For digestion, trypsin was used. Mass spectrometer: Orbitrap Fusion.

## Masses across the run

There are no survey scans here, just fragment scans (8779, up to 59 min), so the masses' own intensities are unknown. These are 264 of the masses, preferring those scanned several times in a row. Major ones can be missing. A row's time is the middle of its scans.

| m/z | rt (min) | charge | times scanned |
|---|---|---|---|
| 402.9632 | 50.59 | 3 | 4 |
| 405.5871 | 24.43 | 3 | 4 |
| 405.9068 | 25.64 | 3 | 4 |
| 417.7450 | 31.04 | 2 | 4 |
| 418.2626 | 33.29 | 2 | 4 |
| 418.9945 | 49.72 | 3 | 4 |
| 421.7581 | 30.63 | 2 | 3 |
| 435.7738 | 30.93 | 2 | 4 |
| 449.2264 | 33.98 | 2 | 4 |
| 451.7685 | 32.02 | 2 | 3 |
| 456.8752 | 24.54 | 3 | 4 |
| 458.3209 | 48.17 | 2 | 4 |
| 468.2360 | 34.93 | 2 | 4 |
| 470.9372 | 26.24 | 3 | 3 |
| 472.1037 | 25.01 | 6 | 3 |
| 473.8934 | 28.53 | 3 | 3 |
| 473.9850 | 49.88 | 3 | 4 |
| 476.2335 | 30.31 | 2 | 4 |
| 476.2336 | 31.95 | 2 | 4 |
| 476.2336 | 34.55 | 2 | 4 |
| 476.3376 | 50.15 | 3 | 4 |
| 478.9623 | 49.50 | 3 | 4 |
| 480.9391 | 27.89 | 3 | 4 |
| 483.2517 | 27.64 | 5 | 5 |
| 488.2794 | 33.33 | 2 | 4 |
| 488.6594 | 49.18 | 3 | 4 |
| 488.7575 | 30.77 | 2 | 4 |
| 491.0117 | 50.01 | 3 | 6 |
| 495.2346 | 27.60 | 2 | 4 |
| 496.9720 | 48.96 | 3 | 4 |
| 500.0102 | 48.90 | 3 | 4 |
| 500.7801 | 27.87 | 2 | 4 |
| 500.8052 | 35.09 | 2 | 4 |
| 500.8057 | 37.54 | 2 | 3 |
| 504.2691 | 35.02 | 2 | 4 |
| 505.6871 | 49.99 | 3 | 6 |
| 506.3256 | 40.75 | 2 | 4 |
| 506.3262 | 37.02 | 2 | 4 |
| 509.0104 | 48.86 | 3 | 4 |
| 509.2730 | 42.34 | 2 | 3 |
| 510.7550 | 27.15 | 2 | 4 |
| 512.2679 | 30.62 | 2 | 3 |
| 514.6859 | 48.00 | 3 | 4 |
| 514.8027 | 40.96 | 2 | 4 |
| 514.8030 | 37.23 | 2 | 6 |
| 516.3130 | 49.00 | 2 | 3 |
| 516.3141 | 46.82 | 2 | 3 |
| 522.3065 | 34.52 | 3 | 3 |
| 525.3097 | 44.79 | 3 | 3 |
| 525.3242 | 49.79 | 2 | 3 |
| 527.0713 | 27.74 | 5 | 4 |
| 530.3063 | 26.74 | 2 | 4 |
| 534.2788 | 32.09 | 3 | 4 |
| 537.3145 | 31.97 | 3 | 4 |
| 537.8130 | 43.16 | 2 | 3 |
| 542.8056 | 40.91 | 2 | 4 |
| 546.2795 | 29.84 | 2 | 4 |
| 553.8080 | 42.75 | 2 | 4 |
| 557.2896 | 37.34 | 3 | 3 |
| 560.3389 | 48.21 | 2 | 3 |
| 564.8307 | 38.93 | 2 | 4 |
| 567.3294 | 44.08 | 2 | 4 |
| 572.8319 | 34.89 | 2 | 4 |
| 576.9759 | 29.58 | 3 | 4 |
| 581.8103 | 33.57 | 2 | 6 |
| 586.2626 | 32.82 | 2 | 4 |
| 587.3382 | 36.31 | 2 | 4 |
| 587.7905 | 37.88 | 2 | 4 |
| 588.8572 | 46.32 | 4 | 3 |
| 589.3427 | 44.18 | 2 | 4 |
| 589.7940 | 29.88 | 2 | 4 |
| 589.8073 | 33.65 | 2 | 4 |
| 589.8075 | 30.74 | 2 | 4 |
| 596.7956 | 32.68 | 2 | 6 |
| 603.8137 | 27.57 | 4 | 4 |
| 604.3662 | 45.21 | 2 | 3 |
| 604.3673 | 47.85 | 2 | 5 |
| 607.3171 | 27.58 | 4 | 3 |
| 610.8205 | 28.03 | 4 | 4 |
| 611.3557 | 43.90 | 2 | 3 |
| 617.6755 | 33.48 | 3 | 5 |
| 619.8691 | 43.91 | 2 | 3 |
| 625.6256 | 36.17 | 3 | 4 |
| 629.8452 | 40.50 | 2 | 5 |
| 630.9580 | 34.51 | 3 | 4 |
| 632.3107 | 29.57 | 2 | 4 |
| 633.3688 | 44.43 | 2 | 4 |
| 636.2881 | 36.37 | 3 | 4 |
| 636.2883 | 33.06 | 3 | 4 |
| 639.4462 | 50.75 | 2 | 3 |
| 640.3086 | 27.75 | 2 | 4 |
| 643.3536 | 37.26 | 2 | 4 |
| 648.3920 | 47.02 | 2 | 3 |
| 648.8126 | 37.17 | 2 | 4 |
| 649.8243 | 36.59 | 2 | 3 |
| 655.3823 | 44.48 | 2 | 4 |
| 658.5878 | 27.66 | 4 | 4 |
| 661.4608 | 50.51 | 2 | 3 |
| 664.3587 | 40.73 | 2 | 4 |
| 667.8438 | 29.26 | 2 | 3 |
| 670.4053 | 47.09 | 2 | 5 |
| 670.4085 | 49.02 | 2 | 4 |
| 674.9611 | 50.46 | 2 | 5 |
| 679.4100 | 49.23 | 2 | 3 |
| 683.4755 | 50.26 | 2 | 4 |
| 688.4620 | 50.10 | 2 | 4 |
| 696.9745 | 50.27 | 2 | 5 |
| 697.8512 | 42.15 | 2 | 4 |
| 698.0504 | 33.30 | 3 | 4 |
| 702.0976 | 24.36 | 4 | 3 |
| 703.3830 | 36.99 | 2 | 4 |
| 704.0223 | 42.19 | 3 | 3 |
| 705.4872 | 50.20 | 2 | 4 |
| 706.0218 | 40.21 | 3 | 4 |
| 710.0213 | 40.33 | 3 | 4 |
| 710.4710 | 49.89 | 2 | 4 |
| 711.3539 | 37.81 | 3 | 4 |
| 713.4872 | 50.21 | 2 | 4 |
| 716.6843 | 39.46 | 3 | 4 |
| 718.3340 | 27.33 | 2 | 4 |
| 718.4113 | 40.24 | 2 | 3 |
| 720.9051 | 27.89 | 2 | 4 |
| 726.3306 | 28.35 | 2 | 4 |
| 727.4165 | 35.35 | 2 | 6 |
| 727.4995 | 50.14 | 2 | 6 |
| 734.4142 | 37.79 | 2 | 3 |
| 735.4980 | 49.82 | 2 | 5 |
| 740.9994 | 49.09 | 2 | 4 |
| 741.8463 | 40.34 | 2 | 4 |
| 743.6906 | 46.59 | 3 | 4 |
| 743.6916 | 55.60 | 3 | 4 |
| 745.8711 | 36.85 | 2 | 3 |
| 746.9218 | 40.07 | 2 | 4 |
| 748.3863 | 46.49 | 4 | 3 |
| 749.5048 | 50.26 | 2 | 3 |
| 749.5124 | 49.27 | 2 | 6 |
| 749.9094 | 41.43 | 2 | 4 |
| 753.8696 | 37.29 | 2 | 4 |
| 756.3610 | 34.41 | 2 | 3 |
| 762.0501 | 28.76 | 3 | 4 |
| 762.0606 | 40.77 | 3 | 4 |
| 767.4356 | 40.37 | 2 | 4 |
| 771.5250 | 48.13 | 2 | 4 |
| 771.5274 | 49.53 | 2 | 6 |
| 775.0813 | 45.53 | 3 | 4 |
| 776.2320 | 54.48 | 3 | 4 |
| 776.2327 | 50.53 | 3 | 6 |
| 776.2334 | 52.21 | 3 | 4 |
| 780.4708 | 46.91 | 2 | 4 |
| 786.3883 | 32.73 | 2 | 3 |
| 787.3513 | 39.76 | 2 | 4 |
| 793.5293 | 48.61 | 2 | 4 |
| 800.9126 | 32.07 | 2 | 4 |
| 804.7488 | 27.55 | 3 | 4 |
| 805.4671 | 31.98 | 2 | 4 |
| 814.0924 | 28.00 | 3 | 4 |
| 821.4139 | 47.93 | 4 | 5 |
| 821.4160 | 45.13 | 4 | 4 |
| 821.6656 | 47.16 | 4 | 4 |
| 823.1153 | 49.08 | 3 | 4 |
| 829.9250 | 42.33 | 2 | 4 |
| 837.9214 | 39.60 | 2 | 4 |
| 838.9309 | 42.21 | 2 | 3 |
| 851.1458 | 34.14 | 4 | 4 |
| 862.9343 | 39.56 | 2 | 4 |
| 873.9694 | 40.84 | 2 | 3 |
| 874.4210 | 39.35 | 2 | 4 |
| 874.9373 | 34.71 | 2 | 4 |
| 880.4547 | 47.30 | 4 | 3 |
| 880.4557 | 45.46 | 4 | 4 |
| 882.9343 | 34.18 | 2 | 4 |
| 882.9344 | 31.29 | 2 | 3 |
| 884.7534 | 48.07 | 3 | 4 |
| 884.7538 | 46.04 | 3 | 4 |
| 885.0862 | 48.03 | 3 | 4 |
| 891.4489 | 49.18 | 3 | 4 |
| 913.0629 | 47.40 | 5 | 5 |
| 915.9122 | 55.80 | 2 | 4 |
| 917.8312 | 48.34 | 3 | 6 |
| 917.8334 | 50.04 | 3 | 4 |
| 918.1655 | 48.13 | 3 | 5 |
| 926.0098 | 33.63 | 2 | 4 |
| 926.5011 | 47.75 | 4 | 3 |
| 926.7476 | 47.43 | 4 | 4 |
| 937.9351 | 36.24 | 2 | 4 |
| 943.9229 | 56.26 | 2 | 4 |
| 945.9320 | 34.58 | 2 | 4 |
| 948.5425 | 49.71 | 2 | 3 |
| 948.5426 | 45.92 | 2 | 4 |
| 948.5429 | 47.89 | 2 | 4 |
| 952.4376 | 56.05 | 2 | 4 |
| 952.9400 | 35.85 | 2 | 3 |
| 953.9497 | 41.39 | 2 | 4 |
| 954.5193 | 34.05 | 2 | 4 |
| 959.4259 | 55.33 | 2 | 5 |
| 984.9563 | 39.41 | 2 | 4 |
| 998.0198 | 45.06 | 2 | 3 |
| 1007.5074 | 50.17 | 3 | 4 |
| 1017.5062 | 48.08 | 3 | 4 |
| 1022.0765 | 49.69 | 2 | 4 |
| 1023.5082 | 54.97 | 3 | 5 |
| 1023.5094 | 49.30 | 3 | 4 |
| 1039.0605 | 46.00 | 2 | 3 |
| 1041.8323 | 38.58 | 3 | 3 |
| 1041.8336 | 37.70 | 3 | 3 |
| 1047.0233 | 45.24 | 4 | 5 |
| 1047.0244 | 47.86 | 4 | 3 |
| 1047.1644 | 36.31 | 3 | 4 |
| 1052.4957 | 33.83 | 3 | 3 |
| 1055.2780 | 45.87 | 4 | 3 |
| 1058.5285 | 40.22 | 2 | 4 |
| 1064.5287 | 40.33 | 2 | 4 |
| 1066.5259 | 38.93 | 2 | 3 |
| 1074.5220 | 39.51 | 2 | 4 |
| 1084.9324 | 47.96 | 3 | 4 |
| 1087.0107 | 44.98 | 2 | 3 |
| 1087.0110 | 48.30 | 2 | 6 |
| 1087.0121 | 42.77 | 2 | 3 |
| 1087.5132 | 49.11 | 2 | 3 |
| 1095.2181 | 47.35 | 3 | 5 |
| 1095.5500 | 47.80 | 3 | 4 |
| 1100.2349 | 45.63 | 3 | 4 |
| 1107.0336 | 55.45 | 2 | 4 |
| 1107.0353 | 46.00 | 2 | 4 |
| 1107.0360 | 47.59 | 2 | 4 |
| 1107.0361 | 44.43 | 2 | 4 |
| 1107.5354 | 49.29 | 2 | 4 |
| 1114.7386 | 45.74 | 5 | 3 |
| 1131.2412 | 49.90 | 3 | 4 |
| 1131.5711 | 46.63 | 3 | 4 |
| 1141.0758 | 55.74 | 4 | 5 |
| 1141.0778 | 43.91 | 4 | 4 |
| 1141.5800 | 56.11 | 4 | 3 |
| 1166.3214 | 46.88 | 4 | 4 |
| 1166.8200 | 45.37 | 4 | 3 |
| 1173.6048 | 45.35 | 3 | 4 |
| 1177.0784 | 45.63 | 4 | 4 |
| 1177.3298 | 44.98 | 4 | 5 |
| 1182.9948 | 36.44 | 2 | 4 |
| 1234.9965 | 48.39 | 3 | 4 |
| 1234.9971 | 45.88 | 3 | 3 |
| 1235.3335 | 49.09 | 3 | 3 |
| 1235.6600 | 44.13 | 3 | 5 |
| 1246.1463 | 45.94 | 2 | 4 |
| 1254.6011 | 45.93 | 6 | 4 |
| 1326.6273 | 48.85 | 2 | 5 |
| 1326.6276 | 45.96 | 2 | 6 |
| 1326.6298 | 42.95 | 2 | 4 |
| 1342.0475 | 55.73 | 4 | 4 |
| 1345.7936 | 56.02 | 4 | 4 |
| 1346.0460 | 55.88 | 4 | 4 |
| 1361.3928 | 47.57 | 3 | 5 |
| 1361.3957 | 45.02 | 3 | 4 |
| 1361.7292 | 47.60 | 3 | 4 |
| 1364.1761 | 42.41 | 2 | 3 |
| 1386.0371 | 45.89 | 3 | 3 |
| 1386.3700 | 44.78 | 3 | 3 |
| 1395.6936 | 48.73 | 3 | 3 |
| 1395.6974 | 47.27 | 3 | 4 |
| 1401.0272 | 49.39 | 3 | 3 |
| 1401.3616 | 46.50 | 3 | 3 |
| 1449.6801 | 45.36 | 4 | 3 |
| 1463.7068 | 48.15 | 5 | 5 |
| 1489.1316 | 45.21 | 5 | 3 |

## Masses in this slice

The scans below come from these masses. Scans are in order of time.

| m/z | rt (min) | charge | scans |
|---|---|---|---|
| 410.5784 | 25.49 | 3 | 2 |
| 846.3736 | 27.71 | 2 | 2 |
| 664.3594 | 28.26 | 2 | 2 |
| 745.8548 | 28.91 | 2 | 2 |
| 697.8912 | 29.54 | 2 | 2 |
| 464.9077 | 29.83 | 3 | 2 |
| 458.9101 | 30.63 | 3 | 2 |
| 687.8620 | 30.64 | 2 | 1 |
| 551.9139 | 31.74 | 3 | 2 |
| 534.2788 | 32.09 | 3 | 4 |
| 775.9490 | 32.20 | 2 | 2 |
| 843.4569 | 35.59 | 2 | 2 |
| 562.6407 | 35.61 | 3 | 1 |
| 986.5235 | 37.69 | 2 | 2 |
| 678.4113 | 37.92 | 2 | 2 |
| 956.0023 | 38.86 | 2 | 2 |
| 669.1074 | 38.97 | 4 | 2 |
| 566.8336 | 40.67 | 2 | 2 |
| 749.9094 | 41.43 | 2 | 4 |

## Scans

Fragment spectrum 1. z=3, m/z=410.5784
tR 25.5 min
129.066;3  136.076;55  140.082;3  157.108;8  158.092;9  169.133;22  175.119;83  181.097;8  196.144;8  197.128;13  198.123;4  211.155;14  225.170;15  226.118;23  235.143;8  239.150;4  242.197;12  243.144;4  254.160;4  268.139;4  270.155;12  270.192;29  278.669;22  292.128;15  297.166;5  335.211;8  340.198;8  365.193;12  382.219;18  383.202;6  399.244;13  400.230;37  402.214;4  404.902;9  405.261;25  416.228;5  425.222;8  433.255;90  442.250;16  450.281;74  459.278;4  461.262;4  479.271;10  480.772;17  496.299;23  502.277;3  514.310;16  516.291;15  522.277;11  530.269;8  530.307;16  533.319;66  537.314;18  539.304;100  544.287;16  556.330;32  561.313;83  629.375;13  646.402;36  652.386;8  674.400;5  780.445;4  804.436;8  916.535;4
Peptide matches: {"R[Methyl]VYQIPQRR": "70%"}
Peak identities: 136.076: imm Y, 157.108: y1-H2O, 158.092: y1-NH3, 175.119: y1, 198.123: int PQ-CO, 226.118: int PQ, 242.197: a2, 270.155: y4-NH3++, 270.192: b2, 278.669: y4++, 292.128: int YQ, 335.211: y5++, 382.219: int PQR, 399.244: y6++, 404.902: parent-NH3+++, 405.261: a3, 416.228: b3-NH3, 433.255: b3, 442.250: y3-NH3, 459.278: y3, 480.772: y7++, 530.307: y8++, 533.319: a4, 539.304: y4-NH3, 544.287: b4-NH3, 556.330: y4, 561.313: b4, 646.402: a5, 652.386: y5-NH3, 674.400: b5, 780.445: y6-NH3

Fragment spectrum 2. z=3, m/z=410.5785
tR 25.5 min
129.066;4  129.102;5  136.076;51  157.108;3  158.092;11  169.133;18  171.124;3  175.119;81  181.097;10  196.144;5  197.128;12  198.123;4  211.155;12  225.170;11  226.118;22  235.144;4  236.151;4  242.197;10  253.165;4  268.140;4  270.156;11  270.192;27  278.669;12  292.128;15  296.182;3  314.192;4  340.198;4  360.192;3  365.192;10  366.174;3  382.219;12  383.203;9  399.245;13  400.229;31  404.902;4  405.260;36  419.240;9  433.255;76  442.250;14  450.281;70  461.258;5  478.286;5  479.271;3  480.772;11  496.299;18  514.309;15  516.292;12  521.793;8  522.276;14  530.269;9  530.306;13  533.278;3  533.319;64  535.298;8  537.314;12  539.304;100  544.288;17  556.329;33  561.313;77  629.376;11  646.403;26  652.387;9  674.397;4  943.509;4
Peptide matches: {"R[Methyl]VYQIPQRR": "90%"}
Peak identities: 136.076: imm Y, 157.108: y1-H2O, 158.092: y1-NH3, 175.119: y1, 198.123: int PQ-CO, 226.118: int PQ, 242.197: a2, 253.165: b2-NH3, 270.156: y4-NH3++, 270.192: b2, 278.669: y4++, 292.128: int YQ, 314.192: y2-NH3, 382.219: int PQR, 404.902: parent-NH3+++, 405.260: a3, 433.255: b3, 442.250: y3-NH3, 480.772: y7++, 521.793: y8-NH3++, 530.306: y8++, 533.319: a4, 539.304: y4-NH3, 544.288: b4-NH3, 556.329: y4, 561.313: b4, 646.403: a5, 652.387: y5-NH3, 674.397: b5, 943.509: y7-NH3

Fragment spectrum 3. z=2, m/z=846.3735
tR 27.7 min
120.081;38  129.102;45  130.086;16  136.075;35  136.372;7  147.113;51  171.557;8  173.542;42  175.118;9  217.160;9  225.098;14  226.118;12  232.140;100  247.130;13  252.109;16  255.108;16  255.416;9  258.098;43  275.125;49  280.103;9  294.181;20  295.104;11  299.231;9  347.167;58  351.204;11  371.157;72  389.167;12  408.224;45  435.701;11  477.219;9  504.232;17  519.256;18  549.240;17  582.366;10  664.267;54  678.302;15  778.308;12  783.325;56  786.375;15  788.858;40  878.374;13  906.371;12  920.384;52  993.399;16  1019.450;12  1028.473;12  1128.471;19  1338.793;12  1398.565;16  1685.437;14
Peptide matches: {"DRYNDNQSYQGGFK": "99%"}
Peak identities: 120.081: imm F, 129.102: y1-H2O, 130.086: y1-NH3, 136.075: imm Y, 147.113: y1, 255.108: b2-NH3, 294.181: y2, 351.204: y3, 408.224: y4, 519.256: y5-NH3, 549.240: b4, 664.267: b5, 778.308: b6, 786.375: y7, 788.858: y13++, 878.374: a7, 906.371: b7, 993.399: b8, 1028.473: y9, 1398.565: b12

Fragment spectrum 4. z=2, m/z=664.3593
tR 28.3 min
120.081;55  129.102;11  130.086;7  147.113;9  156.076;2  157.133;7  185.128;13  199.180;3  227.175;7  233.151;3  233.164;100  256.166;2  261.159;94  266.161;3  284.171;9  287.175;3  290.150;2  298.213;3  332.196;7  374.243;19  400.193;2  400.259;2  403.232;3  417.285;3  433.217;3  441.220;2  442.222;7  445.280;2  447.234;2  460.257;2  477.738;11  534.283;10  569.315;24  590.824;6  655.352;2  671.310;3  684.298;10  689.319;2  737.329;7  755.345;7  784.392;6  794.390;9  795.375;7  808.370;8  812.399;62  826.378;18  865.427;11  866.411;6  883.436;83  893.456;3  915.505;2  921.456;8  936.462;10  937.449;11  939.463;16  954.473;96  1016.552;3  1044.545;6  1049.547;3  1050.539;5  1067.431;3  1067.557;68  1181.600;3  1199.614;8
Peptide matches: {"FLLAAGADREHK": "99%"}
Peak identities: 120.081: imm F, 129.102: y1-H2O, 130.086: y1-NH3, 147.113: y1, 157.133: int LA-CO, 185.128: int LA, 199.180: int LL-CO, 227.175: int LL, 233.164: a2, 256.166: int LAA, 261.159: b2, 266.161: y2-H2O, 284.171: y2, 298.213: int LLA, 374.243: b3, 400.193: int GADR, 417.285: a4, 433.217: y8-H2O++, 442.222: y8++, 445.280: b4, 477.738: y9++, 534.283: y10++, 569.315: y4, 590.824: y11++, 655.352: parent-H2O++, 794.390: y7-H2O, 795.375: y7-NH3, 812.399: y7, 865.427: y8-H2O, 866.411: y8-NH3, 883.436: y8, 915.505: b9, 936.462: y9-H2O, 937.449: y9-NH3, 954.473: y9, 1016.552: a10, 1044.545: b10, 1049.547: y10-H2O, 1050.539: y10-NH3, 1067.557: y10, 1181.600: b11

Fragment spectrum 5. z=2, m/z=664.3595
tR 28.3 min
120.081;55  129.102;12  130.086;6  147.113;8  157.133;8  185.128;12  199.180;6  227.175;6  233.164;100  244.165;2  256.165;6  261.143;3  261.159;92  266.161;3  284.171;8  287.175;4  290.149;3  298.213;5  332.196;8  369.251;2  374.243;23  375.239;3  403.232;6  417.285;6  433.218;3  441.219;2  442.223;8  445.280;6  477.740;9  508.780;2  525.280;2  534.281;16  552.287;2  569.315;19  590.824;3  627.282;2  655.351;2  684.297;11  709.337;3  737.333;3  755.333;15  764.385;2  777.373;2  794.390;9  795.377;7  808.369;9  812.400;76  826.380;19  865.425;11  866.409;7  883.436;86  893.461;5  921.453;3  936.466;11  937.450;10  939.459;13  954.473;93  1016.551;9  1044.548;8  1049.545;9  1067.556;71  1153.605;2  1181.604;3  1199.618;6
Same precursor as scan 4 and at about the same time. Recurring here: scan 4's y7, y8, y8++, y9, y9++, y10, y10++ and y11++.
Peptide matches: {"FLLAAGADREHK": "99%"}
Peak identities: 120.081: imm F, 129.102: y1-H2O, 130.086: y1-NH3, 147.113: y1, 157.133: int LA-CO, 185.128: int LA, 199.180: int LL-CO, 227.175: int LL, 233.164: a2, 256.165: int LAA, 261.159: b2, 266.161: y2-H2O, 284.171: y2, 298.213: int LLA, 369.251: int LLAA, 374.243: b3, 417.285: a4, 433.218: y8-H2O++, 442.223: y8++, 445.280: b4, 477.740: y9++, 525.280: y10-H2O++, 534.281: y10++, 552.287: y4-NH3, 569.315: y4, 590.824: y11++, 655.351: parent-H2O++, 794.390: y7-H2O, 795.377: y7-NH3, 812.400: y7, 865.425: y8-H2O, 866.409: y8-NH3, 883.436: y8, 936.466: y9-H2O, 937.450: y9-NH3, 954.473: y9, 1016.551: a10, 1044.548: b10, 1049.545: y10-H2O, 1067.556: y10, 1153.605: a11, 1181.604: b11

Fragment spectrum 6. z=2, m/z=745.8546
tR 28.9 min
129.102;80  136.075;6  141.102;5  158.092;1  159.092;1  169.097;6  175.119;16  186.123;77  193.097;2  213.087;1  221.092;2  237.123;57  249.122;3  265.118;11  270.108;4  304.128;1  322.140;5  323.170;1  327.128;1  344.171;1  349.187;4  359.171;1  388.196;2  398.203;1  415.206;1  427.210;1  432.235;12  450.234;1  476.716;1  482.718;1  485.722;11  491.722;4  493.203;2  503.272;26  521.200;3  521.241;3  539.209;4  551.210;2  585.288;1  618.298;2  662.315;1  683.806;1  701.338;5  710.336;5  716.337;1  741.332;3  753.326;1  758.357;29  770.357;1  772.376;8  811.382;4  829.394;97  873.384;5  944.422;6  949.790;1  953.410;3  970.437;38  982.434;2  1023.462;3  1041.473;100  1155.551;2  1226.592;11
Peptide matches: {"TYGKPDGPGDAWRA": "99%"}
Peak identities: 136.075: imm Y, 159.092: imm W, 186.123: int GK, 193.097: int YG-CO, 213.087: int PD, 221.092: int YG, 237.123: a2, 265.118: b2, 270.108: int PDG, 304.128: b3-H2O, 322.140: b3, 327.128: int DGPG, 349.187: int YGK, 398.203: int GKPD, 432.235: y3, 450.234: b4, 503.272: y4, 521.241: y10++, 539.209: int PDGPGD, 585.288: y11++, 618.298: y5, 662.315: b6, 772.376: y7, 811.382: y8-H2O, 829.394: y8, 944.422: y9, 1023.462: y10-H2O, 1041.473: y10, 1226.592: y12

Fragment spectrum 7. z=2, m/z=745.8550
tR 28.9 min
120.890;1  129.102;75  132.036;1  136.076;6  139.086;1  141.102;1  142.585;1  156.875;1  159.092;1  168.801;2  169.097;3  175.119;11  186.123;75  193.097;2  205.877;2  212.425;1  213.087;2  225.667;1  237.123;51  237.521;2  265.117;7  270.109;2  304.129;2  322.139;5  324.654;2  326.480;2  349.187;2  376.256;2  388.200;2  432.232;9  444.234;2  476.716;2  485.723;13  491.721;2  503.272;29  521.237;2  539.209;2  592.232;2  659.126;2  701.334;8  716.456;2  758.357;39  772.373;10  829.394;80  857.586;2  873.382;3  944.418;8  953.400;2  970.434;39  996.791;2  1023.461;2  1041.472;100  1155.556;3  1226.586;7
Same precursor as scan 6 and at about the same time. Shared peaks include that scan's y3, y4, y7, y8, y9, y10, y10++ and y12.
Peptide matches: {"TYGKPDGPGDAWRA": "99%"}
Peak identities: 136.076: imm Y, 159.092: imm W, 186.123: int GK, 213.087: int PD, 237.123: a2, 265.117: b2, 270.109: int PDG, 304.129: b3-H2O, 322.139: b3, 349.187: int YGK, 432.232: y3, 503.272: y4, 521.237: y10++, 539.209: int PDGPGD, 701.334: b13++, 772.373: y7, 829.394: y8, 944.418: y9, 970.434: b10-H2O, 1023.461: y10-H2O, 1041.472: y10, 1226.586: y12

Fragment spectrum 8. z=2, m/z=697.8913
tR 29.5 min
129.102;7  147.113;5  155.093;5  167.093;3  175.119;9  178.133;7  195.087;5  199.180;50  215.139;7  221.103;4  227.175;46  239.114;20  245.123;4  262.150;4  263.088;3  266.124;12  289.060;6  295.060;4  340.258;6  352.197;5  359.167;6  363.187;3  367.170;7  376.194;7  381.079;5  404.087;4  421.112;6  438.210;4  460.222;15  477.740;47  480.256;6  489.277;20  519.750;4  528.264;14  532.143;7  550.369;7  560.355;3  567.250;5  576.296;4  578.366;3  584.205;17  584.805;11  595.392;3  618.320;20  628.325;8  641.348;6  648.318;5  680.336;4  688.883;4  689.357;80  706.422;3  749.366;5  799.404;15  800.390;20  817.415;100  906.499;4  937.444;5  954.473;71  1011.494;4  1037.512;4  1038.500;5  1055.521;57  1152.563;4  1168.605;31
Peptide matches: {"LLLTHQAEINSR": "99%"}
Peak identities: 175.119: y1, 199.180: a2, 215.139: int LT, 221.103: int TH-H2O, 227.175: b2, 239.114: int TH, 245.123: y2-NH3, 262.150: y2, 266.124: int HQ, 340.258: b3, 352.197: int LTH, 359.167: y3-NH3, 367.170: int THQ, 376.194: y3, 438.210: int THQA, 477.740: y8++, 480.256: int LTHQ, 489.277: y4, 519.750: y9-NH3++, 528.264: y9++, 550.369: a5, 560.355: b5-H2O, 576.296: y10-NH3++, 578.366: b5, 584.805: y10++, 618.320: y5, 641.348: y11++, 688.883: parent-H2O++, 689.357: y6, 706.422: b6, 799.404: y7-H2O, 800.390: y7-NH3, 817.415: y7, 906.499: b8, 937.444: y8-NH3, 954.473: y8, 1037.512: y9-H2O, 1038.500: y9-NH3, 1055.521: y9, 1168.605: y10

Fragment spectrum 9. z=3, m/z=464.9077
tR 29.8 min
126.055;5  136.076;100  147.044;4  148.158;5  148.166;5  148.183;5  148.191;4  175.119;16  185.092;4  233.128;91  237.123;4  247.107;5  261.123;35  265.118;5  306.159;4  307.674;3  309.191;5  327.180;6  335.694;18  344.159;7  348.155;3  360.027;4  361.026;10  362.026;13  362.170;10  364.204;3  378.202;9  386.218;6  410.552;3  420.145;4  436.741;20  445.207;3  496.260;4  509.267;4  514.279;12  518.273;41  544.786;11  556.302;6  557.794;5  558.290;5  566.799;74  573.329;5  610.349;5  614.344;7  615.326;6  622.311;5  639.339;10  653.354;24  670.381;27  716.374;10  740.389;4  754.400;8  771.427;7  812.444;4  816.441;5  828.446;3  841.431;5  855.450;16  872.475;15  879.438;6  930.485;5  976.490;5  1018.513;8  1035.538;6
Peptide matches: {"YPPYTTPPR[Methyl]MR": "85%"}
Peak identities: 136.076: imm Y, 175.119: y1, 233.128: a2, 237.123: int YT-CO, 247.107: int YT-H2O, 261.123: b2, 265.118: int YT, 306.159: y2, 327.180: y5-NH3++, 335.694: y5++, 344.159: int PYT-H2O, 362.170: int PYT, 378.202: y9+++, 386.218: y6++, 410.552: y10+++, 436.741: y7++, 509.267: y8-H2O++, 518.273: y8++, 556.302: y4-NH3, 557.794: y9-H2O++, 558.290: y9-NH3++, 566.799: y9++, 573.329: y4, 615.326: y10++, 653.354: y5-NH3, 670.381: y5, 754.400: y6-NH3, 771.427: y6, 855.450: y7-NH3, 872.475: y7, 1018.513: y8-NH3, 1035.538: y8

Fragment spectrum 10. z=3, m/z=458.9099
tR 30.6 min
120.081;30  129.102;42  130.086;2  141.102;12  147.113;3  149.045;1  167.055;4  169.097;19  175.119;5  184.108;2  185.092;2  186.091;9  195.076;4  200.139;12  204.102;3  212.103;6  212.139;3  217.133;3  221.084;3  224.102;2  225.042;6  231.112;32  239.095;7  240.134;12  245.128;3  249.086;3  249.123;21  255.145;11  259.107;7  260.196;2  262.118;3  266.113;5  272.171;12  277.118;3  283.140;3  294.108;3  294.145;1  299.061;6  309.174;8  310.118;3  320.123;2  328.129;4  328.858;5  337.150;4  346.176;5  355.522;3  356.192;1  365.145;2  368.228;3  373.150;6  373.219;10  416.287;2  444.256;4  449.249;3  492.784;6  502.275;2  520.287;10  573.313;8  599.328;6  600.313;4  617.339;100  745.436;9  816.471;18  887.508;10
Peptide matches: {"EFNPAAKPFTPR": "99%"}
Peak identities: 120.081: imm F, 141.102: int PA-CO, 169.097: int PA, 175.119: y1, 184.108: int NP-CO, 200.139: int AK, 212.103: int NP, 217.133: int PF-CO, 240.134: int PAA, 245.128: int PF, 249.123: a2, 255.145: y2-NH3, 259.107: b2-H2O, 262.118: int FN, 272.171: y2, 277.118: b2, 283.140: int NPA, 309.174: y5++, 328.858: y9+++, 346.176: int PFT, 356.192: y3-NH3, 368.228: int PAAK, 373.150: b3-H2O, 373.219: y3, 444.256: y8++, 492.784: y9++, 502.275: y4-H2O, 520.287: y4, 599.328: y5-H2O, 600.313: y5-NH3, 617.339: y5, 745.436: y6, 816.471: y7, 887.508: y8

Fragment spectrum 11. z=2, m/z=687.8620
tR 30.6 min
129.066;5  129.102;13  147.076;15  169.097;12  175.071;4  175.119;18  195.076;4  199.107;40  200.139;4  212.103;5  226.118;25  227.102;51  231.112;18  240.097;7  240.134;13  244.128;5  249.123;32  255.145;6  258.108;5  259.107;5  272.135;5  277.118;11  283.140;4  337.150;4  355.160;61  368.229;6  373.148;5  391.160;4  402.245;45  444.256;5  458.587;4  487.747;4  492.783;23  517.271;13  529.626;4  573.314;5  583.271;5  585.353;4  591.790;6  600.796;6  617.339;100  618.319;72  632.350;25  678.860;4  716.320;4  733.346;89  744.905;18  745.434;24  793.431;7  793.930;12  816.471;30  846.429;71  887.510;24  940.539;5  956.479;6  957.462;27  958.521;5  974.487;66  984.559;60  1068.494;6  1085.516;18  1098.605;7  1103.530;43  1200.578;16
The same neutral mass as scan 10, in a different charge state and at about the same time. Recurring here: that scan's b2, y1, y5, y6, y7, y8, y8++ and y9++.
Peptide matches: {"EFNPAAKPFTPR": "99%"}
Peak identities: 175.119: y1, 240.134: int PAA, 249.123: a2, 255.145: y2-NH3, 259.107: b2-H2O, 277.118: b2, 283.140: int NPA, 368.229: int PAAK, 373.148: b3-H2O, 391.160: b3, 444.256: y8++, 492.783: y9++, 617.339: y5, 678.860: parent-H2O++, 745.434: y6, 816.471: y7, 887.510: y8, 984.559: y9, 1098.605: y10
Further peaks fit a co-eluting peptide: SSPEQLDTDLNR, 2+, precursor 687.83. Ions: 175.071: b2, 402.245: y3, 517.271: y4, 618.319: y5, 733.346: y6, 846.429: y7, 974.487: y8, 1103.530: y9, 1200.578: y10

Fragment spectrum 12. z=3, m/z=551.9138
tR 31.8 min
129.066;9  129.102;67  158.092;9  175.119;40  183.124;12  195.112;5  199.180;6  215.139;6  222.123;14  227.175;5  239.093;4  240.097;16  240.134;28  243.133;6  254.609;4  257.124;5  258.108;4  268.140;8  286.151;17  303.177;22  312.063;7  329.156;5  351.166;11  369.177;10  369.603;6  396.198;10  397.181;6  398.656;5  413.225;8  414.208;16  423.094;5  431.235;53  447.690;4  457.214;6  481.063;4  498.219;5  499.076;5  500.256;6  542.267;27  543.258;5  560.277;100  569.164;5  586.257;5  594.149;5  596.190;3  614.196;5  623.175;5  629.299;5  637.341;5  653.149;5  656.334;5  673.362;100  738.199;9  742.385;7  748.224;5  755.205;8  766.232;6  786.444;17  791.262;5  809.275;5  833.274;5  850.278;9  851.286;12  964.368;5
Peptide matches: {"EKEEADLLLEQQR plus an iron(III) ion in place of three protons (+52.911 Da), site not determined": "90%"}
Peak identities: 158.092: y1-NH3, 175.119: y1, 199.180: int LL-CO, 215.139: int LE-CO, 227.175: int LL, 240.097: int EQ-H2O, 240.134: b2-H2O, 243.133: int LE, 257.124: int QQ, 258.108: int EQ, 286.151: y2-NH3, 303.177: y2, 413.225: y3-H2O, 414.208: y3-NH3, 431.235: y3, 542.267: y4-H2O, 560.277: y4, 656.334: y5-NH3, 673.362: y5, 755.205: b6, 786.444: y6, 850.278: b7-H2O

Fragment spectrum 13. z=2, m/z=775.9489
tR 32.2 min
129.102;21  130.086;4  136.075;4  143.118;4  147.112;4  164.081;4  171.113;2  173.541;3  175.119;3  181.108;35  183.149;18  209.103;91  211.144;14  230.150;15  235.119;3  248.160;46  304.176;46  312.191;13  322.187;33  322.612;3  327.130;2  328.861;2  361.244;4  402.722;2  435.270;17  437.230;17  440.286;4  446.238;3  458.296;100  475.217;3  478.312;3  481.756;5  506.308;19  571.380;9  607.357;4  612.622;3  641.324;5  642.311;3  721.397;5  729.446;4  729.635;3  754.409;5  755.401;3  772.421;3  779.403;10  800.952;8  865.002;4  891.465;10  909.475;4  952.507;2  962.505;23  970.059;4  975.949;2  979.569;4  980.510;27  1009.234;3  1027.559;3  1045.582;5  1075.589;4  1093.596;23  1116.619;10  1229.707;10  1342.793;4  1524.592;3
Peptide matches: {"HAILATNTSAIPITK": "99%"}
Peak identities: 129.102: y1-H2O, 130.086: y1-NH3, 147.112: y1, 181.108: a2, 183.149: int IP-CO, 209.103: b2, 211.144: int IP, 230.150: y2-H2O, 248.160: y2, 304.176: b3-H2O, 312.191: int PIT, 322.187: b3, 361.244: y3, 402.722: b8-H2O++, 435.270: b4, 440.286: y4-H2O, 446.238: b9-H2O++, 458.296: y4, 478.312: a5, 481.756: b10-H2O++, 506.308: b5, 571.380: y5, 607.357: b6, 721.397: b7, 729.446: y7, 891.465: b9-H2O, 909.475: b9, 962.505: b10-H2O, 980.510: b10, 1045.582: y10, 1075.589: b11-H2O, 1093.596: b11, 1116.619: y11, 1229.707: y12, 1342.793: y13

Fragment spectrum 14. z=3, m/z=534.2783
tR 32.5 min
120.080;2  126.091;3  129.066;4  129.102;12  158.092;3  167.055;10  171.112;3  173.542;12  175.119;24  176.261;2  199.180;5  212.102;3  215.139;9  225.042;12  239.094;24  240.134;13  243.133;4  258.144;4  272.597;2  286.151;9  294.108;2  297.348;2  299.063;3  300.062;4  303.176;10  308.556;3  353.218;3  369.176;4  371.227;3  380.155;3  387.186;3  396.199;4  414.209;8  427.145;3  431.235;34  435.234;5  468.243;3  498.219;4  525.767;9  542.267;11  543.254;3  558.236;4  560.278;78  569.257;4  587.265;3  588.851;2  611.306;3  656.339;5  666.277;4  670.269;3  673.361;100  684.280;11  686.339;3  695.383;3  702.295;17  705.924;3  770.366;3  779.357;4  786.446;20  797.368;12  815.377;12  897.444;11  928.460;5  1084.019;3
Against scan 12, this peptide measures about 52.91 Da lighter. Recurring here: that scan's y1, y2, y3, y4, y5 and y6. Moved by the same mass: that scan's b6 to 702.295.
Peptide matches: {"EKEEADLLLEQQR": "99%"}
Peak identities: 158.092: y1-NH3, 175.119: y1, 215.139: int LE-CO, 240.134: b2-H2O, 243.133: int LE, 258.144: b2, 286.151: y2-NH3, 303.176: y2, 369.176: b3-H2O, 387.186: b3, 414.209: y3-NH3, 431.235: y3, 498.219: b4-H2O, 542.267: y4-H2O, 543.254: y4-NH3, 560.278: y4, 569.257: b5-H2O, 587.265: b5, 656.339: y5-NH3, 673.361: y5, 684.280: b6-H2O, 702.295: b6, 786.446: y6, 797.368: b7-H2O, 815.377: b7, 928.460: b8

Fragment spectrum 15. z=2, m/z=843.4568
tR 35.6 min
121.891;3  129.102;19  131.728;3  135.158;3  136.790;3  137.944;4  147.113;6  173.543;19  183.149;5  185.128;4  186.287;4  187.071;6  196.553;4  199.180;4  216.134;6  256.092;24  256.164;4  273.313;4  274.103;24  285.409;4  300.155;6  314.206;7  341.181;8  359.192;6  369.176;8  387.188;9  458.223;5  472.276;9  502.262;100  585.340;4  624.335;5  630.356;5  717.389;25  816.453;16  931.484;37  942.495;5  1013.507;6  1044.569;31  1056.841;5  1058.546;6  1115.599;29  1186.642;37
Peptide matches: {"GESLLAAIDVSKPGNSK": "99%"}
Peak identities: 129.102: y1-H2O, 147.113: y1, 185.128: int LA, 187.071: b2, 216.134: y2-H2O, 256.092: b3-H2O, 256.164: int LAA, 274.103: b3, 300.155: int AID, 314.206: int SLL, 359.192: a4, 369.176: b4-H2O, 387.188: b4, 502.262: y5, 624.335: b7-H2O, 630.356: y6, 717.389: y7, 816.453: y8, 931.484: y9, 1044.569: y10, 1115.599: y11, 1186.642: y12

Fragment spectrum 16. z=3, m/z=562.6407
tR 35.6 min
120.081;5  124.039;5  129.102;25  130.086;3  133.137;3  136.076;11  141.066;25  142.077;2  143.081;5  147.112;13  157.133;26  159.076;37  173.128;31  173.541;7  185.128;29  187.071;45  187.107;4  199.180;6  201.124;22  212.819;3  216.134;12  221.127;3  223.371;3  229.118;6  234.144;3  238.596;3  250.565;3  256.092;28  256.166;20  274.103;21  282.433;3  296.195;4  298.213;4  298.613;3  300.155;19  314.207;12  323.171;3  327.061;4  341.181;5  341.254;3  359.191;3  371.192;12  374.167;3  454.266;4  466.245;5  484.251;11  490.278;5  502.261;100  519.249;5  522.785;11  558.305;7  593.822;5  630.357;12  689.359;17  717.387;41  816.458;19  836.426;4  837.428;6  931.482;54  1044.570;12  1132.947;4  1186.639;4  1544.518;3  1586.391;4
Same neutral mass as scan 15, at another charge and at about the same time. Recurring here: scan 15's y1, y5, y6, y7, y8, y9, y10 and y12.
Peptide matches: {"GESLLAAIDVSKPGNSK": "99%"}
Peak identities: 129.102: y1-H2O, 130.086: y1-NH3, 143.081: int AA, 147.112: y1, 157.133: int LA-CO, 159.076: a2, 173.128: int SL-CO, 185.128: int LA, 187.071: b2, 187.107: int VS, 201.124: int SL, 216.134: y2-H2O, 229.118: int ID, 234.144: y2, 256.092: b3-H2O, 256.166: int LAA, 274.103: b3, 296.195: int SLL-H2O, 298.213: int LLA, 300.155: int AID, 314.207: int SLL, 371.192: int AAID, 466.245: y9++, 484.251: y5-H2O, 502.261: y5, 522.785: y10++, 558.305: y11++, 593.822: y12++, 630.357: y6, 717.387: y7, 816.458: y8, 931.482: y9, 1044.570: y10, 1186.639: y12

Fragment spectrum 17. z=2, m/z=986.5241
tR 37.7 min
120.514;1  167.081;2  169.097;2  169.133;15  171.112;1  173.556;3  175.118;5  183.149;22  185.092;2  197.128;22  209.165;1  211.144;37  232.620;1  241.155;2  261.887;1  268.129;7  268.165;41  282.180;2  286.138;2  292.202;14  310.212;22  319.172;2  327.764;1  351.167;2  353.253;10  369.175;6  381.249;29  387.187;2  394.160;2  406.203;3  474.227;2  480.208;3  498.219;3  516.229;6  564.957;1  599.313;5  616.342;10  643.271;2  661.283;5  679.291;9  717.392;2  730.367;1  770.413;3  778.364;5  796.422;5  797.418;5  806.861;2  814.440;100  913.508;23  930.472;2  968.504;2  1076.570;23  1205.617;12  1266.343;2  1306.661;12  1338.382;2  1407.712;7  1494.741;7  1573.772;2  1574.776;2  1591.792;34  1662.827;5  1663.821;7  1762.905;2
Peptide matches: {"LPVAPSTTEYVPTPISGSR": "99%"}
Peak identities: 167.081: int PS-H2O, 169.097: int AP, 169.133: int PV-CO, 171.112: int VA, 175.118: y1, 183.149: a2, 185.092: int PS, 197.128: int PV, 211.144: b2, 268.129: int PST-H2O, 268.165: int PVA, 286.138: int PST, 292.202: b3-H2O, 310.212: b3, 319.172: y3, 353.253: a4, 381.249: b4, 387.187: int PSTT, 394.160: int TEY, 406.203: y4, 516.229: int PSTTE, 599.313: y6-NH3, 616.342: y6, 679.291: int PSTTEY, 717.392: y7, 796.422: y8-H2O, 797.418: y8-NH3, 814.440: y8, 913.508: y9, 1076.570: y10, 1205.617: y11, 1306.661: y12, 1407.712: y13, 1494.741: y14, 1573.772: y15-H2O, 1574.776: y15-NH3, 1591.792: y15, 1662.827: y16, 1663.821: y16 M+1

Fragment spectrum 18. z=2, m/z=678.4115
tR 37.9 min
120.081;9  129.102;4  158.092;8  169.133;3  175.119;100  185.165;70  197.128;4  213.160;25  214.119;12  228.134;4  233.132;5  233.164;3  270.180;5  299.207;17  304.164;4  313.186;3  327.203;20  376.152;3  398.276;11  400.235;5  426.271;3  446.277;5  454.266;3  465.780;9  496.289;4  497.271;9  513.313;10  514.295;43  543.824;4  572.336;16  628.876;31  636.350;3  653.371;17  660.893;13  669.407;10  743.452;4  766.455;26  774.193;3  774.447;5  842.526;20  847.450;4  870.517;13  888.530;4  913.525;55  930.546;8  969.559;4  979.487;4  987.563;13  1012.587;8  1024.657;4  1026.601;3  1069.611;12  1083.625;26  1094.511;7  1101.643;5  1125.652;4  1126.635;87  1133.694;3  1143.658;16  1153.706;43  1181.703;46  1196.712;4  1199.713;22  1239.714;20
Peptide matches: {"VLGGVFLRPLER": "99%"}
Peak identities: 120.081: imm F, 158.092: y1-NH3, 175.119: y1, 185.165: a2, 213.160: b2, 214.119: int GGV, 228.134: int LGG, 270.180: b3, 299.207: a4, 304.164: y2, 327.203: b4, 398.276: a5, 426.271: b5, 465.780: y7++, 496.289: y4-H2O, 497.271: y4-NH3, 514.295: y4, 543.824: y9++, 572.336: y10++, 628.876: y11++, 653.371: y5-NH3, 669.407: parent-H2O++, 766.455: y6-NH3, 842.526: b8, 913.525: y7-NH3, 930.546: y7, 1012.587: y8-NH3, 1069.611: y9-NH3, 1125.652: y10-H2O, 1126.635: y10-NH3, 1143.658: y10, 1153.706: a11, 1181.703: b11, 1239.714: y11-NH3

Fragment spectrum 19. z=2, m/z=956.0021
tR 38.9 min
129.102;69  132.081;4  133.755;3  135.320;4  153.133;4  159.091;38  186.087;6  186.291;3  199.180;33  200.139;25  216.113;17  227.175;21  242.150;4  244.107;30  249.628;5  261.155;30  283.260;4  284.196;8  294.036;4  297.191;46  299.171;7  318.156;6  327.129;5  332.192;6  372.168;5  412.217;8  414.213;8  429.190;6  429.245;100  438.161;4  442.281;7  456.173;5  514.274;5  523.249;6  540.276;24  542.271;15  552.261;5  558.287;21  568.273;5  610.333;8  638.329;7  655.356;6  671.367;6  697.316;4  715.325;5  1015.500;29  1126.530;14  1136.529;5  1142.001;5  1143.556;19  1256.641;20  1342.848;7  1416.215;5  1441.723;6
Peptide matches: {"LIGWGQIQGGETIEPAKN": "99%"}
Peak identities: 159.091: imm W, 186.087: int GQ, 199.180: a2, 200.139: int AK, 216.113: int GW-CO, 227.175: b2, 242.150: int QI, 244.107: int GW, 261.155: y2, 284.196: b3, 297.191: int PAK, 299.171: int GQI, 332.192: y3, 372.168: int WGQ, 412.217: y4-NH3, 414.213: int IGWG, 429.190: int GWGQ, 429.245: y4, 540.276: y5-H2O, 558.287: y5, 638.329: b6-NH3, 655.356: b6, 671.367: y6, 1015.500: y10, 1126.530: y11-NH3, 1143.556: y11, 1256.641: y12, 1441.723: y14

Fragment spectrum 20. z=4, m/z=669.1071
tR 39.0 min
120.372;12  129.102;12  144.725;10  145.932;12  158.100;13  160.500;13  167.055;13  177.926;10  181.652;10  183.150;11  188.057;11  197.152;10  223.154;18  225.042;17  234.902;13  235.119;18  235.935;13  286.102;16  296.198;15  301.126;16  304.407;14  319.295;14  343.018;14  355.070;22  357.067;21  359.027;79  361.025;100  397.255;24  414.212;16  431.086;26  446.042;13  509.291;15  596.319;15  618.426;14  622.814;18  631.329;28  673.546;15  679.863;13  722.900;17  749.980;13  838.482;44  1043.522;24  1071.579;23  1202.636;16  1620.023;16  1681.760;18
Peptide matches: no confident match

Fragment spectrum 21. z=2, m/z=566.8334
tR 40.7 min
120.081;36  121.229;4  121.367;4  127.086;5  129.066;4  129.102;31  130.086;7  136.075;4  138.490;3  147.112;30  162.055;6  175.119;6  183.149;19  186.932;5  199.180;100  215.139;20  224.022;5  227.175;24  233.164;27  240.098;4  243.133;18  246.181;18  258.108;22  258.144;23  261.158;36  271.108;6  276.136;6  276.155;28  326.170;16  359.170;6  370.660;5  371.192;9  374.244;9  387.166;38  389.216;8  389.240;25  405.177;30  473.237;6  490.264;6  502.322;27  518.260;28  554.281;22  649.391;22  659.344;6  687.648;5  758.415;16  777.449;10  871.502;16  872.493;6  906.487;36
Peptide matches: {"LLEQFLIEK": "99%"}
Peak identities: 120.081: imm F, 129.102: y1-H2O, 130.086: y1-NH3, 147.112: y1, 199.180: a2, 215.139: int LE-CO, 227.175: b2, 233.164: int FL-CO, 240.098: int EQ-H2O, 243.133: int LE, 258.108: int EQ, 258.144: y2-H2O, 261.158: int FL, 276.136: int QF, 276.155: y2, 371.192: int LEQ, 374.244: int FLI, 387.166: int EQF-H2O, 389.216: int QFL, 389.240: y3, 405.177: int EQF, 502.322: y4, 518.260: int LEQF, 649.391: y5, 777.449: y6, 906.487: y7

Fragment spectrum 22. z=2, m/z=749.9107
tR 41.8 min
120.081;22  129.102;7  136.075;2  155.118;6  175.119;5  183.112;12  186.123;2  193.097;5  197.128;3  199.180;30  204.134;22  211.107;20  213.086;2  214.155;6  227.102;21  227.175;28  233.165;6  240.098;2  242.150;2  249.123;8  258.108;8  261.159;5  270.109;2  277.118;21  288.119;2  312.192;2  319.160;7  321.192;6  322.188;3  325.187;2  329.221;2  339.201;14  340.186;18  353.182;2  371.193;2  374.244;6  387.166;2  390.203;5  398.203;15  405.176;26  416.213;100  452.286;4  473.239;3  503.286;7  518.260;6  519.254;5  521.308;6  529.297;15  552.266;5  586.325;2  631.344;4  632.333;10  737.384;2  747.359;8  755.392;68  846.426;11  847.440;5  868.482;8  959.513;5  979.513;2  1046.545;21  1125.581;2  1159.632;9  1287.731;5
Peptide matches: {"LLFEQIPEIPDGK": "99%"}
Peak identities: 120.081: imm F, 129.102: y1-H2O, 186.123: y2-H2O, 199.180: a2, 204.134: y2, 213.086: int PD, 214.155: int QI-CO, 227.102: int PE, 227.175: b2, 233.165: int LF-CO, 240.098: int EQ-H2O, 242.150: int QI, 249.123: int FE-CO, 258.108: int EQ, 261.159: int LF, 270.109: int PDG, 277.118: int FE, 319.160: y3, 339.201: int QIP, 340.186: int IPE, 353.182: int EQI-H2O, 371.193: int EQI, 374.244: b3, 387.166: int FEQ-H2O, 390.203: int LFE, 398.203: y4-H2O, 405.176: int FEQ, 416.213: y4, 503.286: b4, 518.260: int LFEQ, 529.297: y5, 552.266: int PEIPD, 631.344: b5, 737.384: y7-H2O, 755.392: y7, 868.482: y8, 979.513: y9-NH3, 1125.581: y10

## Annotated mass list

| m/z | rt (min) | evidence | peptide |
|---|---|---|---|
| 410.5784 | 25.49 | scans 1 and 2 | R[Methyl]VYQIPQRR |
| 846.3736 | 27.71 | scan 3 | DRYNDNQSYQGGFK |
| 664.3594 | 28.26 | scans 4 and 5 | FLLAAGADREHK |
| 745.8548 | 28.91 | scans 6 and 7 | TYGKPDGPGDAWRA |
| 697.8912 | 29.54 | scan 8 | LLLTHQAEINSR |
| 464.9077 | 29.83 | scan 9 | YPPYTTPPR[Methyl]MR |
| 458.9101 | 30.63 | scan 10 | EFNPAAKPFTPR |
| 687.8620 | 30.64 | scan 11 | EFNPAAKPFTPR |
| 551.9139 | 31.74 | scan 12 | EKEEADLLLEQQR, carrying an iron(III) ion in place of three protons (+52.911 Da) at an undetermined site |
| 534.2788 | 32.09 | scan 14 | EKEEADLLLEQQR |
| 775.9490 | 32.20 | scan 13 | HAILATNTSAIPITK |
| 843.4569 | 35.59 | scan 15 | GESLLAAIDVSKPGNSK |
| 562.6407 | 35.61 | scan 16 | GESLLAAIDVSKPGNSK |
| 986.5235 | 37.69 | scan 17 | LPVAPSTTEYVPTPISGSR |
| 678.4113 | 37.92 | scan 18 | VLGGVFLRPLER |
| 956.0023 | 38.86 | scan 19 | LIGWGQIQGGETIEPAKN |
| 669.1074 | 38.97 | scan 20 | not assigned |
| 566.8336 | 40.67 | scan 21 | LLEQFLIEK |
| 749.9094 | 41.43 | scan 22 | LLFEQIPEIPDGK |